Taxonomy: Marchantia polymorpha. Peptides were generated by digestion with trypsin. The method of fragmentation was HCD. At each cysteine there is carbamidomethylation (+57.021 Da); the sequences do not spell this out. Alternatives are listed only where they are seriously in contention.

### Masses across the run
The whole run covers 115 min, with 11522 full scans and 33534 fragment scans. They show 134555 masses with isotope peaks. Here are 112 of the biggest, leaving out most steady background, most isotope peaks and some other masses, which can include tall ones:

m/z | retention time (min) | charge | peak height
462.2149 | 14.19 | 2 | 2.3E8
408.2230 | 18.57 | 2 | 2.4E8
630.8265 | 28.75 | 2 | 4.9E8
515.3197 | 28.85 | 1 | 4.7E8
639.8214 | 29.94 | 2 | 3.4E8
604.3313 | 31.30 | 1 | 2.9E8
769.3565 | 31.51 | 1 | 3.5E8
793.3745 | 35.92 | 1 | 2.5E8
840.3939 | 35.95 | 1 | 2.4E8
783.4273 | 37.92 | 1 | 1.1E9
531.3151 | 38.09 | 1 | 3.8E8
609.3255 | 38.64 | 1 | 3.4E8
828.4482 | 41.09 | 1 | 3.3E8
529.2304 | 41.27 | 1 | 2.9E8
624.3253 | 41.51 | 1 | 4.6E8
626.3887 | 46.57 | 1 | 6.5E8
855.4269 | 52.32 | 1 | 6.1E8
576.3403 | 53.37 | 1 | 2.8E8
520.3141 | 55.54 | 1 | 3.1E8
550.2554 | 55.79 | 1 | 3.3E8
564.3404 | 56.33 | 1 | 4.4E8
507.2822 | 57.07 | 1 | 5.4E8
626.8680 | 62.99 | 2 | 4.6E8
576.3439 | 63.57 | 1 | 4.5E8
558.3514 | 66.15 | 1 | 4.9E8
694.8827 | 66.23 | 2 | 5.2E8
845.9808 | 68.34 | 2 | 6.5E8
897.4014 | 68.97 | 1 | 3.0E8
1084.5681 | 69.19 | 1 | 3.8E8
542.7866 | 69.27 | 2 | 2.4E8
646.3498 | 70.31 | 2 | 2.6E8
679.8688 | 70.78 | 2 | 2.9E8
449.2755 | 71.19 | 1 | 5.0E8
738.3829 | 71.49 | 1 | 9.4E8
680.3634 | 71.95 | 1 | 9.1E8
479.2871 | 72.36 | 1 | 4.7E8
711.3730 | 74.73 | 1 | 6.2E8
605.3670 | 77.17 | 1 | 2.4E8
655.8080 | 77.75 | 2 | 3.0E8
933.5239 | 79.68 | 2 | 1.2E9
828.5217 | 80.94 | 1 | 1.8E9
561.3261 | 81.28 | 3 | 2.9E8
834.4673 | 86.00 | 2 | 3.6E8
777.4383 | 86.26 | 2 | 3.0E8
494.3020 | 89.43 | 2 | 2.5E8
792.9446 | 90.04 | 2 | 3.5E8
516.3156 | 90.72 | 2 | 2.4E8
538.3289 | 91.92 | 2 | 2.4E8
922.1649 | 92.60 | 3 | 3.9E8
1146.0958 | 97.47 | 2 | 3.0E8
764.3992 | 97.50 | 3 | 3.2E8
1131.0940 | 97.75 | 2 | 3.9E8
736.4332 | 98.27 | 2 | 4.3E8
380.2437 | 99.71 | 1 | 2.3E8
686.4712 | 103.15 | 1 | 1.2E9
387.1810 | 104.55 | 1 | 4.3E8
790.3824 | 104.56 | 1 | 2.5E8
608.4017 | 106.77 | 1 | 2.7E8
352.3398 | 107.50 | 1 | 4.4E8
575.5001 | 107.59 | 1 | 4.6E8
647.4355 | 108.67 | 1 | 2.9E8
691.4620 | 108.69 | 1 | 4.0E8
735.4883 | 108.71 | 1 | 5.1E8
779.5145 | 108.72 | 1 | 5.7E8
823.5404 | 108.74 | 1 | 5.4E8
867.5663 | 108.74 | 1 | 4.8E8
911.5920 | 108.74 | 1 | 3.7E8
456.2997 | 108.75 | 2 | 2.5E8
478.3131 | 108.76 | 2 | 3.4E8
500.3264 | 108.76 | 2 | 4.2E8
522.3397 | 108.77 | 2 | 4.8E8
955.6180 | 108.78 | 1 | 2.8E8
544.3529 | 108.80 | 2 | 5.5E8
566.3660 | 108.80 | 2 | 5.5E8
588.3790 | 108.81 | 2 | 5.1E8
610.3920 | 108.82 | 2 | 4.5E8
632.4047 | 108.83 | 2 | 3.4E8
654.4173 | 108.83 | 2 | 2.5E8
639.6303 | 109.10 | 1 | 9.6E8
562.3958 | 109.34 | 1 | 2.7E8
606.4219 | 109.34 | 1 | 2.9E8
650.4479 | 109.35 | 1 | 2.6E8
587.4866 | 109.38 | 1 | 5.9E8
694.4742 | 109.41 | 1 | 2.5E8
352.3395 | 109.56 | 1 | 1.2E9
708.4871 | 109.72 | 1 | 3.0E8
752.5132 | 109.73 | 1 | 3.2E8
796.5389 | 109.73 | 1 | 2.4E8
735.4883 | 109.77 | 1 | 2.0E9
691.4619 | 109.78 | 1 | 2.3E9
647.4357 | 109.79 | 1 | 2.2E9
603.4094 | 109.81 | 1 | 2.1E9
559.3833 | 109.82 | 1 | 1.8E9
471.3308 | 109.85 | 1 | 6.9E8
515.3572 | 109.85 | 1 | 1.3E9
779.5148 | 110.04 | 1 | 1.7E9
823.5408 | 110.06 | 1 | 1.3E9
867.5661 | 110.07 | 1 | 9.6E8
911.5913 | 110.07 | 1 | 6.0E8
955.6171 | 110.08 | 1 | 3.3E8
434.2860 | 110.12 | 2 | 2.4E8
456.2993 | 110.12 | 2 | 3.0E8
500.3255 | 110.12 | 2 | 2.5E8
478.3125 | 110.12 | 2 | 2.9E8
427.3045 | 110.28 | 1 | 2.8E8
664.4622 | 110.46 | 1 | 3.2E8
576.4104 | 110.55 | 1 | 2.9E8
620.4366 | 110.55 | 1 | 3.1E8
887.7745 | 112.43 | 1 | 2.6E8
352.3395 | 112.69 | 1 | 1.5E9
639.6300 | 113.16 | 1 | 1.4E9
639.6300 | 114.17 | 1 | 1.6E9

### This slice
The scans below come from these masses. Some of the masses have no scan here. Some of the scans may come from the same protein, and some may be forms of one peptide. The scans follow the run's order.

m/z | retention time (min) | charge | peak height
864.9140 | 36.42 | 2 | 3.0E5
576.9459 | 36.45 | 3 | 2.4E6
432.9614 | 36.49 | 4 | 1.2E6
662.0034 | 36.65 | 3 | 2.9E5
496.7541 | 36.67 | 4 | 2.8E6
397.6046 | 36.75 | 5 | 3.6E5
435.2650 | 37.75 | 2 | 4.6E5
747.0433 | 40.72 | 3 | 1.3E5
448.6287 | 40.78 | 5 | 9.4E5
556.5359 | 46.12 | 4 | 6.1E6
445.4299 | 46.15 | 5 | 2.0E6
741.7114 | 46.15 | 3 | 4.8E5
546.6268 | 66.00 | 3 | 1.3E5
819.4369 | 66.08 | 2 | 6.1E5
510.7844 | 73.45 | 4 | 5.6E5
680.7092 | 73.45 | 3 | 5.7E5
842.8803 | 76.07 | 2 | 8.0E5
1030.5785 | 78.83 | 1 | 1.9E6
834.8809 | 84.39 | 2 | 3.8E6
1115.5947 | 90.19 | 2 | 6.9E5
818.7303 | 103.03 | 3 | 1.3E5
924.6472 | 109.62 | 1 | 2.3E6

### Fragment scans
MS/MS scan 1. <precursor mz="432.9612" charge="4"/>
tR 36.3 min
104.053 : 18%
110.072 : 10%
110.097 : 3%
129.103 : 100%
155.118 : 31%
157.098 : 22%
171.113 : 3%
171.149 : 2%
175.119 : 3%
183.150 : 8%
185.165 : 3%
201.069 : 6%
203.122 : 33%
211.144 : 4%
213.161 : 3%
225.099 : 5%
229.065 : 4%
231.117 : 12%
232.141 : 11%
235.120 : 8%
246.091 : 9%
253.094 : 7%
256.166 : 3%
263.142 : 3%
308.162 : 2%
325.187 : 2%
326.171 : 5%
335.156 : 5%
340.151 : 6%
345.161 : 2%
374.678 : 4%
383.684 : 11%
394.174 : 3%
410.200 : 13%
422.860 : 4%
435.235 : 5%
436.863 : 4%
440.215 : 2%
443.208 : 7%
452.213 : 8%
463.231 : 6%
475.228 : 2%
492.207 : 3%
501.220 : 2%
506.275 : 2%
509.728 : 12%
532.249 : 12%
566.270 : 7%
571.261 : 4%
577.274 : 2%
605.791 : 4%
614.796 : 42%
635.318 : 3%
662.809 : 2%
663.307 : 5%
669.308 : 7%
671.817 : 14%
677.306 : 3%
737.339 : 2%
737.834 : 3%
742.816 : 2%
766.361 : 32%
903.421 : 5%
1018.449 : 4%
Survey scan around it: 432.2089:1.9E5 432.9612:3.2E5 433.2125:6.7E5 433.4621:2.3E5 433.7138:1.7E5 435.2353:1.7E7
Fragment ions:
y1 +R	175.119
y2 +G	232.141
y5 +GGE	475.228
y6 +G	532.249
y7 +H	669.308
y7(2+)	335.156
y8 +P	766.361
y8(2+)	383.684
y9 +H	903.421
y9(2+)	452.213
y10 +D	1018.449
y10(2+)	509.728
y10(3+)	340.151
y11(2+) +I	566.270
y12(2+) +P	614.796
y12(3+)	410.200
y13(2+) +N	671.817
y14(2+) +M	737.339
b2 +GV	157.098
b3 +V	256.166
y8-H2O(2+)	374.678
y9-H2O(2+)	443.208
y12-H2O(2+)	605.791
y13-H2O(2+)	662.809
y13-NH3(2+)	663.307
a2	129.103
internal PI-CO	183.150
internal VM-CO	203.122
internal PI	211.144
internal DH-CO	225.099
internal VM	231.117
internal HP	235.120
internal MN	246.091
internal DH	253.094
internal NPI	325.187
internal PID	326.171
internal VMN	345.161
internal NPID	440.215
internal PIDH	463.231
M immonium	104.053
H immonium	110.072
Call: GVVMNPIDHPHGGGEGR
Probability correct: 99%
Other possibilities: none

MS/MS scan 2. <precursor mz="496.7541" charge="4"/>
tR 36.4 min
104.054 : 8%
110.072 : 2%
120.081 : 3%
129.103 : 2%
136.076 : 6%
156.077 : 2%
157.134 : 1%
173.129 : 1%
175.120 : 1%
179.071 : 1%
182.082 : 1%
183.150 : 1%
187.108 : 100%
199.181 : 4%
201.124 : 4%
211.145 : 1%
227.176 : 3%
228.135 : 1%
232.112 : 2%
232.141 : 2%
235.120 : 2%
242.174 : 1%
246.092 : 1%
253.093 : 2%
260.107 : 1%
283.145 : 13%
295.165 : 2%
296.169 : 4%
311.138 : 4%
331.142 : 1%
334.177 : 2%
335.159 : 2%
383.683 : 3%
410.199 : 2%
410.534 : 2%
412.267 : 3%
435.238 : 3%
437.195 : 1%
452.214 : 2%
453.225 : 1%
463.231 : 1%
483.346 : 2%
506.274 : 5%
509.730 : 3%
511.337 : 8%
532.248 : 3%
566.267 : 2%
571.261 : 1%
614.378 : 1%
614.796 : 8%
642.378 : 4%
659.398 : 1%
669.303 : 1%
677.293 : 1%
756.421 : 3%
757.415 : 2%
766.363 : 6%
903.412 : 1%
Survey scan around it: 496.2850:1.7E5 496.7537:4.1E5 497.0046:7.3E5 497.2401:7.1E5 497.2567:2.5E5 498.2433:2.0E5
Relative to scan 1, the neutral mass is about 255.17 Da heavier. Recurring here: scan 1's y8, y8(2+), y9, y9(2+), y10(2+), y11(2+), y12(2+) and y12(3+). Shifted by that mass: that scan's b2 to 412.267 (b4 here), b3 to 511.337 (b5 here).
Fragment ions:
y1 +R	175.120
y2 +G	232.141
y6	532.248
y7 +H	669.303
y7(2+)	335.159
y8 +P	766.363
y8(2+)	383.683
y9 +H	903.412
y9(2+)	452.214
y10(2+) +D	509.730
y11(2+) +I	566.267
y12(2+) +P	614.796
y12(3+)	410.199
b4	412.267
b5 +V	511.337
b6 +M	642.378
b7 +N	756.421
b3-NH3	296.169
a6	614.378
internal PIDH	463.231
M immonium	104.054
H immonium	110.072
y12(3+) M+1	410.534
Call: VRGVVMNPIDHPHGGGEGR
Probability correct: 99%
Other possibilities: none

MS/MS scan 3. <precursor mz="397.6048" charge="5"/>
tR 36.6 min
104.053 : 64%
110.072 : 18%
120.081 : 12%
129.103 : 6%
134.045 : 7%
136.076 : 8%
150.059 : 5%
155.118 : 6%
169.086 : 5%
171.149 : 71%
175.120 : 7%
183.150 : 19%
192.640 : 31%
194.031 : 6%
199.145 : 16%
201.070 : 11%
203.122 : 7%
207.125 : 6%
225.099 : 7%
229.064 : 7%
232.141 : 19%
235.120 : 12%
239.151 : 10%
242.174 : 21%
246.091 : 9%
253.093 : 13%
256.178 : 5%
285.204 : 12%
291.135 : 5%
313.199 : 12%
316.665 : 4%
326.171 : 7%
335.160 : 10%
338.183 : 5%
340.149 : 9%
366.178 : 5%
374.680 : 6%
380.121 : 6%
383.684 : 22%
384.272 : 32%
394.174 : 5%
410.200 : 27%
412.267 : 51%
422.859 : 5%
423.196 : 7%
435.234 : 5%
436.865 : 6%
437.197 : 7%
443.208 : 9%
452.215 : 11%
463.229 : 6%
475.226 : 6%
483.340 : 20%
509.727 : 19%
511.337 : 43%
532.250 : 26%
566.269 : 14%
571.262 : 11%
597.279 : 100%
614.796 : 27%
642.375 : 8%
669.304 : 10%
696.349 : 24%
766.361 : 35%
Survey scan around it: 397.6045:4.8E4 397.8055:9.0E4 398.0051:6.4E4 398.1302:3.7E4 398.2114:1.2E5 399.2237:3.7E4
The same neutral mass as scan 2, at another charge and at about the same time. Shared peaks include scan 2's y7(2+), y8, y8(2+), y9(2+), y10(2+), y11(2+), y12(2+) and y12(3+).
Fragment ions:
y1 +R	175.120
y2 +G	232.141
y5 +GGE	475.226
y6 +G	532.250
y7 +H	669.304
y7(2+)	335.160
y8 +P	766.361
y8(2+)	383.684
y9(2+) +H	452.215
y10(2+) +D	509.727
y11(2+) +I	566.269
y12(2+) +P	614.796
y12(3+)	410.200
b2 +VR	256.178
b3 +G	313.199
b4 +V	412.267
b5 +V	511.337
b6 +M	642.375
y8-H2O(2+)	374.680
y9-H2O(2+)	443.208
b2-NH3	239.151
a3	285.204
a4	384.272
a5	483.340
internal VV-CO	171.149
internal VV	199.145
internal HP-CO	207.125
internal DH-CO	225.099
internal HP	235.120
internal MN	246.091
internal DH	253.093
internal PID	326.171
internal IDH	366.178
internal PIDH	463.229
M immonium	104.053
H immonium	110.072
Call: VRGVVMNPIDHPHGGGEGR
Probability correct: 99%
Other possibilities: none

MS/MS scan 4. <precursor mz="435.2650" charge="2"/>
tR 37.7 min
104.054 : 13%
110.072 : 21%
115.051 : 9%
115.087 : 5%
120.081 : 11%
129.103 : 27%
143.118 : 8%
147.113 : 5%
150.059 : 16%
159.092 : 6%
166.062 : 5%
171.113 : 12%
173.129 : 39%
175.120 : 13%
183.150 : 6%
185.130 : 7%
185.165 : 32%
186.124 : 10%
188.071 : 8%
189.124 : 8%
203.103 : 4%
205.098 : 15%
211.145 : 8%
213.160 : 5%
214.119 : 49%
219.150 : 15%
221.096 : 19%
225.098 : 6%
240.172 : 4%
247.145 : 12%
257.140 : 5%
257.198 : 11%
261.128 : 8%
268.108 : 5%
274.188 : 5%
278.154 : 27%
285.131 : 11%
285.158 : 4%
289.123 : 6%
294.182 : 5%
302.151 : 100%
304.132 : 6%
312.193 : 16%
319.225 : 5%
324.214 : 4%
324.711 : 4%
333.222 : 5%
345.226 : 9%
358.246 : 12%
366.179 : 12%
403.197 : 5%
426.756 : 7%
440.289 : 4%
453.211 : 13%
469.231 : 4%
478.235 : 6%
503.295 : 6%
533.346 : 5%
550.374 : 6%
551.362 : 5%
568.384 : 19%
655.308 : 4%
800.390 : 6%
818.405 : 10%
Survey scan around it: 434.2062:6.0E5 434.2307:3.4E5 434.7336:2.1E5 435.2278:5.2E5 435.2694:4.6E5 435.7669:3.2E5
Fragment ions:
y1 +W	205.098
y2 +P	302.151
y3 +T	403.197
b2 +KK	257.198
b5 +PLT	568.384
b6(2+) +P	333.222
b2-NH3	240.172
b5-H2O	550.374
b5-NH3	551.362
b6-H2O(2+)	324.214
b6-NH3(2+)	324.711
p-NH3(2+)	426.756
internal PLT-H2O	294.182
internal PLT	312.193
internal KPLT	440.289
W immonium	159.092
Call: KKPLTPW
Probability correct: 95%
Other possibilities: none

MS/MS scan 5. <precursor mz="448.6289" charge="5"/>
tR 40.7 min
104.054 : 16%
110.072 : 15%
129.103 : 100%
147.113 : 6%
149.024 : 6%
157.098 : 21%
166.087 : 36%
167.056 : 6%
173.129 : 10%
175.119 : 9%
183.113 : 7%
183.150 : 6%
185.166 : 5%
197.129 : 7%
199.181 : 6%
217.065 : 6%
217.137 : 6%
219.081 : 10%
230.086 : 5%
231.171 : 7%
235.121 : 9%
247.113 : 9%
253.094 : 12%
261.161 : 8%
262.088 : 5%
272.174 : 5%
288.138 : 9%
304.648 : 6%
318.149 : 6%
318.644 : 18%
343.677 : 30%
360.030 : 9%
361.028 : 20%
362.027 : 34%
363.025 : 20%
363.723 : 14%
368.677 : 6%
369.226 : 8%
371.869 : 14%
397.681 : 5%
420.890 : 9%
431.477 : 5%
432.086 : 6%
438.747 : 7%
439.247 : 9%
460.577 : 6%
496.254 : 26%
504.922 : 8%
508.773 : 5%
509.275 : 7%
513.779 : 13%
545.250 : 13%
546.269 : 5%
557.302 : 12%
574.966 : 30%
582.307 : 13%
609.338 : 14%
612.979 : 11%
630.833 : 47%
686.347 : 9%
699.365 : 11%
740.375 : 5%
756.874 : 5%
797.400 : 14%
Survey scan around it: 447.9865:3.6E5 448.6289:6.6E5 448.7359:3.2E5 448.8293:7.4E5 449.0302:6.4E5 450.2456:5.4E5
Fragment ions:
y1 +R	175.119
y7(2+)	363.723
y11(2+)	513.779
y12(2+) +H	582.307
y13(2+) +P	630.833
y13(3+)	420.890
y14(2+) +H	699.365
y15(2+) +D	756.874
y15(3+)	504.922
y17(3+) +PI	574.966
y18(3+) +N	612.979
b2 +GV	157.098
a2	129.103
M immonium	104.054
H immonium	110.072
Call: GVVM[Oxidation]NPIDHPHGGGEGRAPIGR
Probability correct: 90%
Other possibilities: none

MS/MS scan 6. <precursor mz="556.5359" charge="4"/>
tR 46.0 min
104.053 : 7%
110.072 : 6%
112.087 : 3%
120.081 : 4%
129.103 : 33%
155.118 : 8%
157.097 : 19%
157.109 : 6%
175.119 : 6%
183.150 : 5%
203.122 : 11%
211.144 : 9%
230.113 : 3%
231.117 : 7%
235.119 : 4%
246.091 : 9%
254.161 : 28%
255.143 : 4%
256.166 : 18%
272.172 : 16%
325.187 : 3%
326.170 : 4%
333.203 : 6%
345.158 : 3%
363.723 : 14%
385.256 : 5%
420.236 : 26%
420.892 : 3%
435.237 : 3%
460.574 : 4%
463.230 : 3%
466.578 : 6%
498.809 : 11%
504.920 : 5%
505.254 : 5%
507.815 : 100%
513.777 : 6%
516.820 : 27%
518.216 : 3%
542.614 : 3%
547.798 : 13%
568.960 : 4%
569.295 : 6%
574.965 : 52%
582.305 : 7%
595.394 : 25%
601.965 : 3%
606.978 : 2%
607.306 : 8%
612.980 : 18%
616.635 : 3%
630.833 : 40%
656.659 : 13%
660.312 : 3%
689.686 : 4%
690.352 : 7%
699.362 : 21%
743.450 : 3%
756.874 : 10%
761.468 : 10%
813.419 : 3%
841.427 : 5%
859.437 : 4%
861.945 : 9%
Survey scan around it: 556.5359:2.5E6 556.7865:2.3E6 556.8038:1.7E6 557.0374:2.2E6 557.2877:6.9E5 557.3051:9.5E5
Relative to scan 5, the neutral mass is about 15.99 Da lighter. Shared peaks include scan 5's y12(2+), y13(2+), y13(3+), y14(2+), y15(2+), y15(3+), y17(3+) and y18(3+).
Fragment ions:
y1 +R	175.119
y7(2+)	363.723
y11(2+)	513.777
y12(2+) +H	582.305
y13(2+) +P	630.833
y13(3+)	420.892
y14(2+) +H	699.362
y14(3+)	466.578
y15(2+) +D	756.874
y15(3+)	504.920
y16(2+) +I	813.419
y16(3+)	542.614
y17(2+) +P	861.945
y17(3+)	574.965
y18(3+) +N	612.980
y19(3+) +M	656.659
y20(3+) +V	689.686
b2 +GV	157.097
b3 +V	256.166
y1-H2O	157.109
y14-H2O(2+)	690.352
a2	129.103
internal PI-CO	183.150
internal VM-CO	203.122
internal PI	211.144
internal VM	231.117
internal HP	235.119
internal MN	246.091
internal NPI	325.187
internal PID	326.170
internal VMN	345.158
internal PIDH	463.230
M immonium	104.053
H immonium	110.072
R-NH3 immonium	112.087
y15(3+) M+1	505.254
Call: GVVMNPIDHPHGGGEGRAPIGR
Probability correct: 99%
Other possibilities: none

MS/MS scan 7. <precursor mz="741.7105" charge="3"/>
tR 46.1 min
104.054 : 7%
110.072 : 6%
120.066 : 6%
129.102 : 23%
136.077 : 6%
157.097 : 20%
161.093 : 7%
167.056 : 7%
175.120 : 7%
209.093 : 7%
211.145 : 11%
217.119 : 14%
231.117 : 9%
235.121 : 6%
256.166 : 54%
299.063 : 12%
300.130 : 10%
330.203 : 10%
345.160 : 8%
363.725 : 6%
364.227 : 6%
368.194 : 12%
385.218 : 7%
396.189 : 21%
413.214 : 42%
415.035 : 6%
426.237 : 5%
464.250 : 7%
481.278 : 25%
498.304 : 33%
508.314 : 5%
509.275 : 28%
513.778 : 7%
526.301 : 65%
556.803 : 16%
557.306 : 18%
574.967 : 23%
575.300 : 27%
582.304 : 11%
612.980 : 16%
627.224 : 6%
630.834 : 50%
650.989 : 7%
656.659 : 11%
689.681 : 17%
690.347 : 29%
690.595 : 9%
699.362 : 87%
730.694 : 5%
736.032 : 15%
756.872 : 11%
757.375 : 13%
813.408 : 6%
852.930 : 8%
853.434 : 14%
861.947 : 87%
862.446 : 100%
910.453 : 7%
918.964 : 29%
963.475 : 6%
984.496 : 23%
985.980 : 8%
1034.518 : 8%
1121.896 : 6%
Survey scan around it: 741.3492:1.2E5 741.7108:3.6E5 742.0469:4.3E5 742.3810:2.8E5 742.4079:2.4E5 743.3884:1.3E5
The same neutral mass as scan 6, in a different charge state and at about the same time. Shared peaks include scan 6's y11(2+), y12(2+), y13(2+), y14(2+), y15(2+), y17(2+), y19(3+) and y20(3+).
Fragment ions:
y1 +R	175.120
y7(2+)	363.725
y11(2+)	513.778
y12(2+) +H	582.304
y13(2+) +P	630.834
y14(2+) +H	699.362
y15(2+) +D	756.872
y17(2+) +PI	861.947
y18(2+) +N	918.964
y19(2+) +M	984.496
y19(3+)	656.659
y20(3+) +V	689.681
b2 +GV	157.097
b3 +V	256.166
b9	963.475
y17-H2O(2+)	852.930
y17-NH3(2+)	853.434
y18-NH3(2+)	910.453
a2	129.102
p-NH3(3+)	736.032
internal PI	211.145
internal VM	231.117
internal HP	235.121
internal VMN	345.160
M immonium	104.054
H immonium	110.072
y15(2+) M+1	757.375
y17(2+) M+1	862.446
Call: GVVMNPIDHPHGGGEGRAPIGR
Probability correct: 99%
Other possibilities: none

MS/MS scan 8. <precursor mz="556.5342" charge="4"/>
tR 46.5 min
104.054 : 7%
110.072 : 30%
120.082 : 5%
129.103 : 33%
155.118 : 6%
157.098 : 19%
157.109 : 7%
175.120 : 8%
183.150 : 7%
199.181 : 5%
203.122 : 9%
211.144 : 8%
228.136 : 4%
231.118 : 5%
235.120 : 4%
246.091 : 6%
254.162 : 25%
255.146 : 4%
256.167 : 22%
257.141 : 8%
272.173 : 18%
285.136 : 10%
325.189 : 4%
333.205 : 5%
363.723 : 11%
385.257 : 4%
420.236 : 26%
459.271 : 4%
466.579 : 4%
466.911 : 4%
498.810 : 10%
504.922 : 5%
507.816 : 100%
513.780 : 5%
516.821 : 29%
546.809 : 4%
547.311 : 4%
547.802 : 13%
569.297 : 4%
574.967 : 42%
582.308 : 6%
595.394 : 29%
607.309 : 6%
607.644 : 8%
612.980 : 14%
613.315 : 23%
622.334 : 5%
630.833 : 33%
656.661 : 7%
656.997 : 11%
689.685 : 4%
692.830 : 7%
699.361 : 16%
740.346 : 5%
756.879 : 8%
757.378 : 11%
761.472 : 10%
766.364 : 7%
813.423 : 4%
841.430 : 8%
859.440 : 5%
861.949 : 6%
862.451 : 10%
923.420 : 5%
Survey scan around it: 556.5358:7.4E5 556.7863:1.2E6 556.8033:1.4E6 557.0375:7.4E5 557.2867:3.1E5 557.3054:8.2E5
The same neutral mass as scan 7, at another charge and at about the same time. Shared peaks include that scan's y11(2+), y12(2+), y13(2+), y14(2+), y15(2+), y17(2+), y19(3+) and y20(3+).
Fragment ions:
y1 +R	175.120
y7(2+)	363.723
y11(2+)	513.780
y12(2+) +H	582.308
y13(2+) +P	630.833
y14(2+) +H	699.361
y14(3+)	466.579
y15(2+) +D	756.879
y15(3+)	504.922
y16(2+) +I	813.423
y17(2+) +P	861.949
y17(3+)	574.967
y18(3+) +N	612.980
y19(3+) +M	656.661
y20(3+) +V	689.685
b2 +GV	157.098
b3 +V	256.167
y1-H2O	157.109
b15-H2O(2+)	740.346
a2	129.103
internal NPI	325.189
M immonium	104.054
H immonium	110.072
y14(3+) M+1	466.911
y18(3+) M+1	613.315
y19(3+) M+1	656.997
y15(2+) M+1	757.378
y17(2+) M+1	862.451
Call: GVVMNPIDHPHGGGEGRAPIGR
Probability correct: 99%
Other possibilities: none

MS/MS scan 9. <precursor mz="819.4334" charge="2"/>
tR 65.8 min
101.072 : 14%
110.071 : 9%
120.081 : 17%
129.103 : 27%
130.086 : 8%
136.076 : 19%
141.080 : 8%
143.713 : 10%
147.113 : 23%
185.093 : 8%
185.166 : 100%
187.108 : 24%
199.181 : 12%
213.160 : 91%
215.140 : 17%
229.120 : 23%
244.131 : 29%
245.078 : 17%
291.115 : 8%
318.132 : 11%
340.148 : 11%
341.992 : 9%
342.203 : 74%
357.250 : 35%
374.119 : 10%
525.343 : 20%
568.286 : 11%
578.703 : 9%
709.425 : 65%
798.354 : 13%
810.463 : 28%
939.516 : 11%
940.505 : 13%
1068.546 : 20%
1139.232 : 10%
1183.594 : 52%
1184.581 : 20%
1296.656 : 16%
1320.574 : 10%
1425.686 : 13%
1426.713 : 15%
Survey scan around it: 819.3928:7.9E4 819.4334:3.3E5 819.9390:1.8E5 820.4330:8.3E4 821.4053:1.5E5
Fragment ions:
y1 +K	147.113
y3 +PL	357.250
y5 +PA	525.343
y7 +PS	709.425
y8 +T	810.463
y9 +E	939.516
y10 +E	1068.546
y11 +D	1183.594
y12 +I	1296.656
y13 +E	1425.686
b2 +IV	213.160
b3 +E	342.203
y1-H2O	129.103
y1-NH3	130.086
a2	185.166
internal PS	185.093
internal VE	229.120
internal DE	245.078
internal DEE	374.119
Call: IVEIDEETPSPAPLK
Probability correct: 99%
Other possibilities: none

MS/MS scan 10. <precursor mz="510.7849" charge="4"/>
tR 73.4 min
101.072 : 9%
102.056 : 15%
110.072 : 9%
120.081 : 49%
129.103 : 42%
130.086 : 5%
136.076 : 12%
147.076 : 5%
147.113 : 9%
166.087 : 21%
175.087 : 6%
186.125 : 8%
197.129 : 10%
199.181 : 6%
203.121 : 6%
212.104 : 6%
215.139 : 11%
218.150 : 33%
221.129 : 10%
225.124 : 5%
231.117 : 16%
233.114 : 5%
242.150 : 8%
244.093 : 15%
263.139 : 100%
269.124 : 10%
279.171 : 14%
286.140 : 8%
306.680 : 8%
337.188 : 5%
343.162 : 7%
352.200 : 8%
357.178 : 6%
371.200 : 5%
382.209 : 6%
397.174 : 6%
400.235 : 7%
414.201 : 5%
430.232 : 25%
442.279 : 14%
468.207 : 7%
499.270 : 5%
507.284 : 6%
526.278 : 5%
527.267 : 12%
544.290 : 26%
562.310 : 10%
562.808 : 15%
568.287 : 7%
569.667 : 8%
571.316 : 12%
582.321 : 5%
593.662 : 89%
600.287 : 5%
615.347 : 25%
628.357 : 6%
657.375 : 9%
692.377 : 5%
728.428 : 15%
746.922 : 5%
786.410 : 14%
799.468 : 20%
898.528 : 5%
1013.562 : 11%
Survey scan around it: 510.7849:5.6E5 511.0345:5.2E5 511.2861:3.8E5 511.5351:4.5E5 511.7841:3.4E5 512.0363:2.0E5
Fragment ions:
y1 +K	147.113
y2 +A	218.150
y4 +PD	430.232
y6 +GK	615.347
y7 +I	728.428
y8 +A	799.468
y8(2+)	400.235
y9 +V	898.528
y10 +D	1013.562
y10(2+)	507.284
y11(2+) +Q	571.316
y13(2+) +EI	692.377
b5	544.290
b6 +L	657.375
b7 +E	786.410
y1-H2O	129.103
y1-NH3	130.086
y11-H2O(2+)	562.310
y11-NH3(2+)	562.808
b5-H2O	526.278
b5-NH3	527.267
internal AIG	242.150
internal PNG	269.124
internal DVA	286.140
internal QDV	343.162
internal IQD	357.178
internal PNGL	382.209
internal NGLE	414.201
Q immonium	101.072
E immonium	102.056
F immonium	120.081
Call: KFPNGLEIQDVAIGKPDAK
Probability correct: 99%
Other possibilities: none

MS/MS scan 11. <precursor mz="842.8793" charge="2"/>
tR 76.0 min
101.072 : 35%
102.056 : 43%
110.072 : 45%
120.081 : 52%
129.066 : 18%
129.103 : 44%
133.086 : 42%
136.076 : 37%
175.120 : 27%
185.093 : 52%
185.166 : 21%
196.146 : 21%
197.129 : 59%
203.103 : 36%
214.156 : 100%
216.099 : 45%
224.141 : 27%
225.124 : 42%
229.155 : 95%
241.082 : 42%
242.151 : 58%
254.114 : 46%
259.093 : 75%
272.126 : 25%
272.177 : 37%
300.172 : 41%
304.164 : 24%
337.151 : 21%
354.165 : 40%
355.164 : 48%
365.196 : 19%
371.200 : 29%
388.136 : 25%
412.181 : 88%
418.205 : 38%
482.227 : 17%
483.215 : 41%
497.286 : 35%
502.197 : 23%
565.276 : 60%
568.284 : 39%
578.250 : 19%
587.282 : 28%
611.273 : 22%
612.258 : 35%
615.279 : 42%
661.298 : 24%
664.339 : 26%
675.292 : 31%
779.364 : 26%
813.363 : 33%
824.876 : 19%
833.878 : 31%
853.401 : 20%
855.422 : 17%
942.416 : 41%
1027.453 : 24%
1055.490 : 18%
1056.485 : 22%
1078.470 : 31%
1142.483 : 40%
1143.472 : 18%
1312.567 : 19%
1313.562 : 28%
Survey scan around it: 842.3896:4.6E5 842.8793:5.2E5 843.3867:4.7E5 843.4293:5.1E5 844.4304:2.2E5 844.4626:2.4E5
Fragment ions:
y1 +R	175.120
y2 +E	304.164
y3 +N	418.205
y4 +F	565.276
y5 +V	664.339
y6 +D	779.364
y8 +TM[Oxidation]	1027.453
y9 +D	1142.483
y11 +GL	1312.567
b2 +[Acetyl]-AA	185.093
b3 +S	272.126
b3-H2O	254.114
b4-H2O	355.164
b5-H2O	412.181
b11-CH4SO	1056.485
p-H2O(2+)	833.878
E immonium	102.056
F immonium	120.081
y11 M+1	1313.562
Call: [Acetyl]-AASTGLDTM[Oxidation]DVFNER
Probability correct: 99%
Other possibilities: none

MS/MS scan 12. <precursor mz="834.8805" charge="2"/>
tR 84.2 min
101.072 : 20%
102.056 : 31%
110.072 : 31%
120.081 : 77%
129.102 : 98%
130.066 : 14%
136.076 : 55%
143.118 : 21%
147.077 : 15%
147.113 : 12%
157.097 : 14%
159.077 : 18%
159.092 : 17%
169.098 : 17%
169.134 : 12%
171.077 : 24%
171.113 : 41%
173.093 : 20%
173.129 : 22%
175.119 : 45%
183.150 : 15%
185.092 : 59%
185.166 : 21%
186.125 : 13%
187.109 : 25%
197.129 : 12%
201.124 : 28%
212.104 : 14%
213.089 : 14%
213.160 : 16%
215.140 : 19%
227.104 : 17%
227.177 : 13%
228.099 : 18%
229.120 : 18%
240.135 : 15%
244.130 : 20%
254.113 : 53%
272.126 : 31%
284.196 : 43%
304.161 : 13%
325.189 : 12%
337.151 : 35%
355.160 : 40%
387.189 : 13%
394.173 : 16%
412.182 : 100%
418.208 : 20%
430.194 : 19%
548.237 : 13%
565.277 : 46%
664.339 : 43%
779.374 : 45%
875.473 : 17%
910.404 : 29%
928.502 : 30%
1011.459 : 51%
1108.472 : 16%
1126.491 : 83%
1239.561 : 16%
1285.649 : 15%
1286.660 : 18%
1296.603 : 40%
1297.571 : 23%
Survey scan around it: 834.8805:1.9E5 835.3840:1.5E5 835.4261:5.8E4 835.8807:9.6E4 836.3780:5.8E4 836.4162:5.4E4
Against scan 11, the neutral mass is about 16.00 Da lighter. Recurring here: scan 11's b2, b3, y1, y2, y3, y4, y5 and y6. Moved by the same mass: that scan's y8 to 1011.459, y9 to 1126.491.
Fragment ions:
y1 +R	175.119
y2 +E	304.161
y3 +N	418.208
y4 +F	565.277
y5 +V	664.339
y6 +D	779.374
y7 +M	910.404
y8 +T	1011.459
y9 +D	1126.491
y10 +L	1239.561
y11 +G	1296.603
b2 +[Acetyl]-AA	185.092
b3 +S	272.126
b5 +TG	430.194
y4-NH3	548.237
y9-H2O	1108.472
b3-H2O	254.113
b4-H2O	355.160
b5-H2O	412.182
a2	157.097
a3	244.130
internal GL-CO	143.118
internal AS	159.077
internal GL	171.113
internal LD-CO	201.124
internal LD	229.120
internal TGLD	387.189
E immonium	102.056
F immonium	120.081
Call: [Acetyl]-AASTGLDTMDVFNER
Probability correct: 99%
Other possibilities: none

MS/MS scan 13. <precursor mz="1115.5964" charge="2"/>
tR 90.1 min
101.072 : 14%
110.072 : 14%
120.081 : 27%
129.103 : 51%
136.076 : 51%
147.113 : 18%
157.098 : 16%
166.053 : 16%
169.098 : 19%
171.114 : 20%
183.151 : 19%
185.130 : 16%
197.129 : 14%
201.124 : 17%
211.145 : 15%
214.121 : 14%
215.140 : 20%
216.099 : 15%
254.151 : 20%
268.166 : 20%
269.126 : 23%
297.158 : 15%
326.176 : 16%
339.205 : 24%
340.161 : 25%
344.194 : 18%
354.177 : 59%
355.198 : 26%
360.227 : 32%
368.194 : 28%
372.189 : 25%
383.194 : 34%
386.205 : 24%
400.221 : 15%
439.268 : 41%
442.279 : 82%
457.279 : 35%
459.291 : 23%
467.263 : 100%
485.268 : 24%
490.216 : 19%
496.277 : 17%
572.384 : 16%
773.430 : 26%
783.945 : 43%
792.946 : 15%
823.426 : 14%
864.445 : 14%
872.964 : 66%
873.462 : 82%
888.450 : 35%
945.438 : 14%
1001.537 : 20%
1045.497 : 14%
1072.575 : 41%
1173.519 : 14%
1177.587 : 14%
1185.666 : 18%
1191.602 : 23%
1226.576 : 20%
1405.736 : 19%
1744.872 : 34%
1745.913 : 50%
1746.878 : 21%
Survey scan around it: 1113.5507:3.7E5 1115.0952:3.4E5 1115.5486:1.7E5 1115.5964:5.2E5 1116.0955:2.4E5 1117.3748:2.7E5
Fragment ions:
y1 +K	147.113
y3 +NV	360.227
y4 +V	459.291
y5 +L	572.384
y12	1405.736
y16(2+)	872.964
b2 +GV	157.098
b3 +G	214.121
b5 +GT	372.189
b6 +I	485.268
y16-NH3(2+)	864.445
b5-H2O	354.177
b6-H2O	467.263
a2	129.103
a5	344.194
a6	457.279
internal GGT	216.099
internal IPG	268.166
internal PGN	269.126
internal PGNA	340.161
internal NATL	400.221
F immonium	120.081
y16(2+) M+1	873.462
Call: GVGGTIPGNATLEFDVELVNVK at M+1
Probability correct: 70%
Other possibilities: GVGGTIPGN[Deamidated]ATLEFDVELVNVK (15%)
Either deamidation, or the instrument picked a heavier isotope.

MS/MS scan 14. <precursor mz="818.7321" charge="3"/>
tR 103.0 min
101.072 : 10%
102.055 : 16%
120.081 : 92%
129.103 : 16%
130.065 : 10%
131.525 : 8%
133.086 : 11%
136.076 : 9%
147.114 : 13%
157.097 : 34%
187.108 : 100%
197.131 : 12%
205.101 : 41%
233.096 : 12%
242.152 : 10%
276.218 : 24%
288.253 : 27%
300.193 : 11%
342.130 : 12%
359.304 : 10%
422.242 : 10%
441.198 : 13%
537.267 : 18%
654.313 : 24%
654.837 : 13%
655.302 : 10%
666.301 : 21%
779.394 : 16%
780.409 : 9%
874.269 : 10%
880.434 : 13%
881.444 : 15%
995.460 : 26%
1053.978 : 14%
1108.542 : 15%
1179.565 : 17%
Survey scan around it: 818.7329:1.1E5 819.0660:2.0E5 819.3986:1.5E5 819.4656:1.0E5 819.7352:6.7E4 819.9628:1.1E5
Fragment ions:
y1 +K	147.114
y3 +FQ	422.242
y4 +D	537.267
y5 +E	666.301
y6 +I	779.394
y7 +T	880.434
y8 +D	995.460
y9 +L	1108.542
b2 +TM	233.096
y1-H2O	129.103
y11-H2O(2+)	654.837
a2	205.101
internal PED	342.130
internal PEDV	441.198
internal PEDVNV	654.313
Q immonium	101.072
E immonium	102.055
F immonium	120.081
Call: TMPEDVNVLEFALDTIEDFQK
Probability correct: 90%
Other possibilities: none

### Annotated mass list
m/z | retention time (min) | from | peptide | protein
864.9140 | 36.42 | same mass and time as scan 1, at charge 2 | GVVMNPIDHPHGGGEGR | rpl2
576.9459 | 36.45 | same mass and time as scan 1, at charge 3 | GVVMNPIDHPHGGGEGR | rpl2
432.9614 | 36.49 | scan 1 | GVVMNPIDHPHGGGEGR | rpl2
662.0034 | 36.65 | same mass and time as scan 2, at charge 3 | VRGVVMNPIDHPHGGGEGR | rpl2
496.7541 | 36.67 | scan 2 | VRGVVMNPIDHPHGGGEGR | rpl2
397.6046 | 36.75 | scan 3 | VRGVVMNPIDHPHGGGEGR | rpl2
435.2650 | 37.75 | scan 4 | KKPLTPW | rpl2
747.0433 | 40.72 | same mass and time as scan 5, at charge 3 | GVVM[Oxidation]NPIDHPHGGGEGRAPIGR | rpl2
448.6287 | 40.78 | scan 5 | GVVM[Oxidation]NPIDHPHGGGEGRAPIGR | rpl2
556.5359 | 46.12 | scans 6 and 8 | GVVMNPIDHPHGGGEGRAPIGR | rpl2
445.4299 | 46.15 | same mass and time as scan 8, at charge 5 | GVVMNPIDHPHGGGEGRAPIGR | rpl2
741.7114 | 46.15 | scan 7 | GVVMNPIDHPHGGGEGRAPIGR | rpl2
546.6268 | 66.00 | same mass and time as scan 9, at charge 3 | IVEIDEETPSPAPLK | FK506-binding protein (A0A176VMF6)
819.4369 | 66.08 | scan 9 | IVEIDEETPSPAPLK | FK506-binding protein (A0A176VMF6)
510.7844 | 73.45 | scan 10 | KFPNGLEIQDVAIGKPDAK | FK506-binding protein (A0A176VMF6)
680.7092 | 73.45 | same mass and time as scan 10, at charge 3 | KFPNGLEIQDVAIGKPDAK | FK506-binding protein (A0A176VMF6)
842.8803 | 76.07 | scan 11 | [Acetyl]-AASTGLDTM[Oxidation]DVFNER | ABC transporter domain-containing protein (A0AAF6B743)
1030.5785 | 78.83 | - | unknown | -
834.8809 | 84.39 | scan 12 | [Acetyl]-AASTGLDTMDVFNER | ABC transporter domain-containing protein (A0AAF6B743)
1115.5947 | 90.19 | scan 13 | GVGGTIPGNATLEFDVELVNVK at M+1 (uncertain) | FK506-binding protein (A0A176VMF6)
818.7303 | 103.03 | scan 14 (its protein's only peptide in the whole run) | TMPEDVNVLEFALDTIEDFQK | ABC transporter domain-containing protein (A0A176W4C0) (rests on one peptide)
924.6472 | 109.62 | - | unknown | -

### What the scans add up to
- Scans 1, 2, 3, 4, 5, 6, 7 and 8: 4 peptides of Large ribosomal subunit protein uL2c (rpl2, A0A2Z6DT90). These scans cover residues 220-250 of its 277 residues.
- Scans 9, 10 and 13: 3 peptides of FK506-binding protein (AXG93_3719s1300, A0A176VMF6). These scans cover residues 178-192, 371-389 and 461-482 of its 482 residues.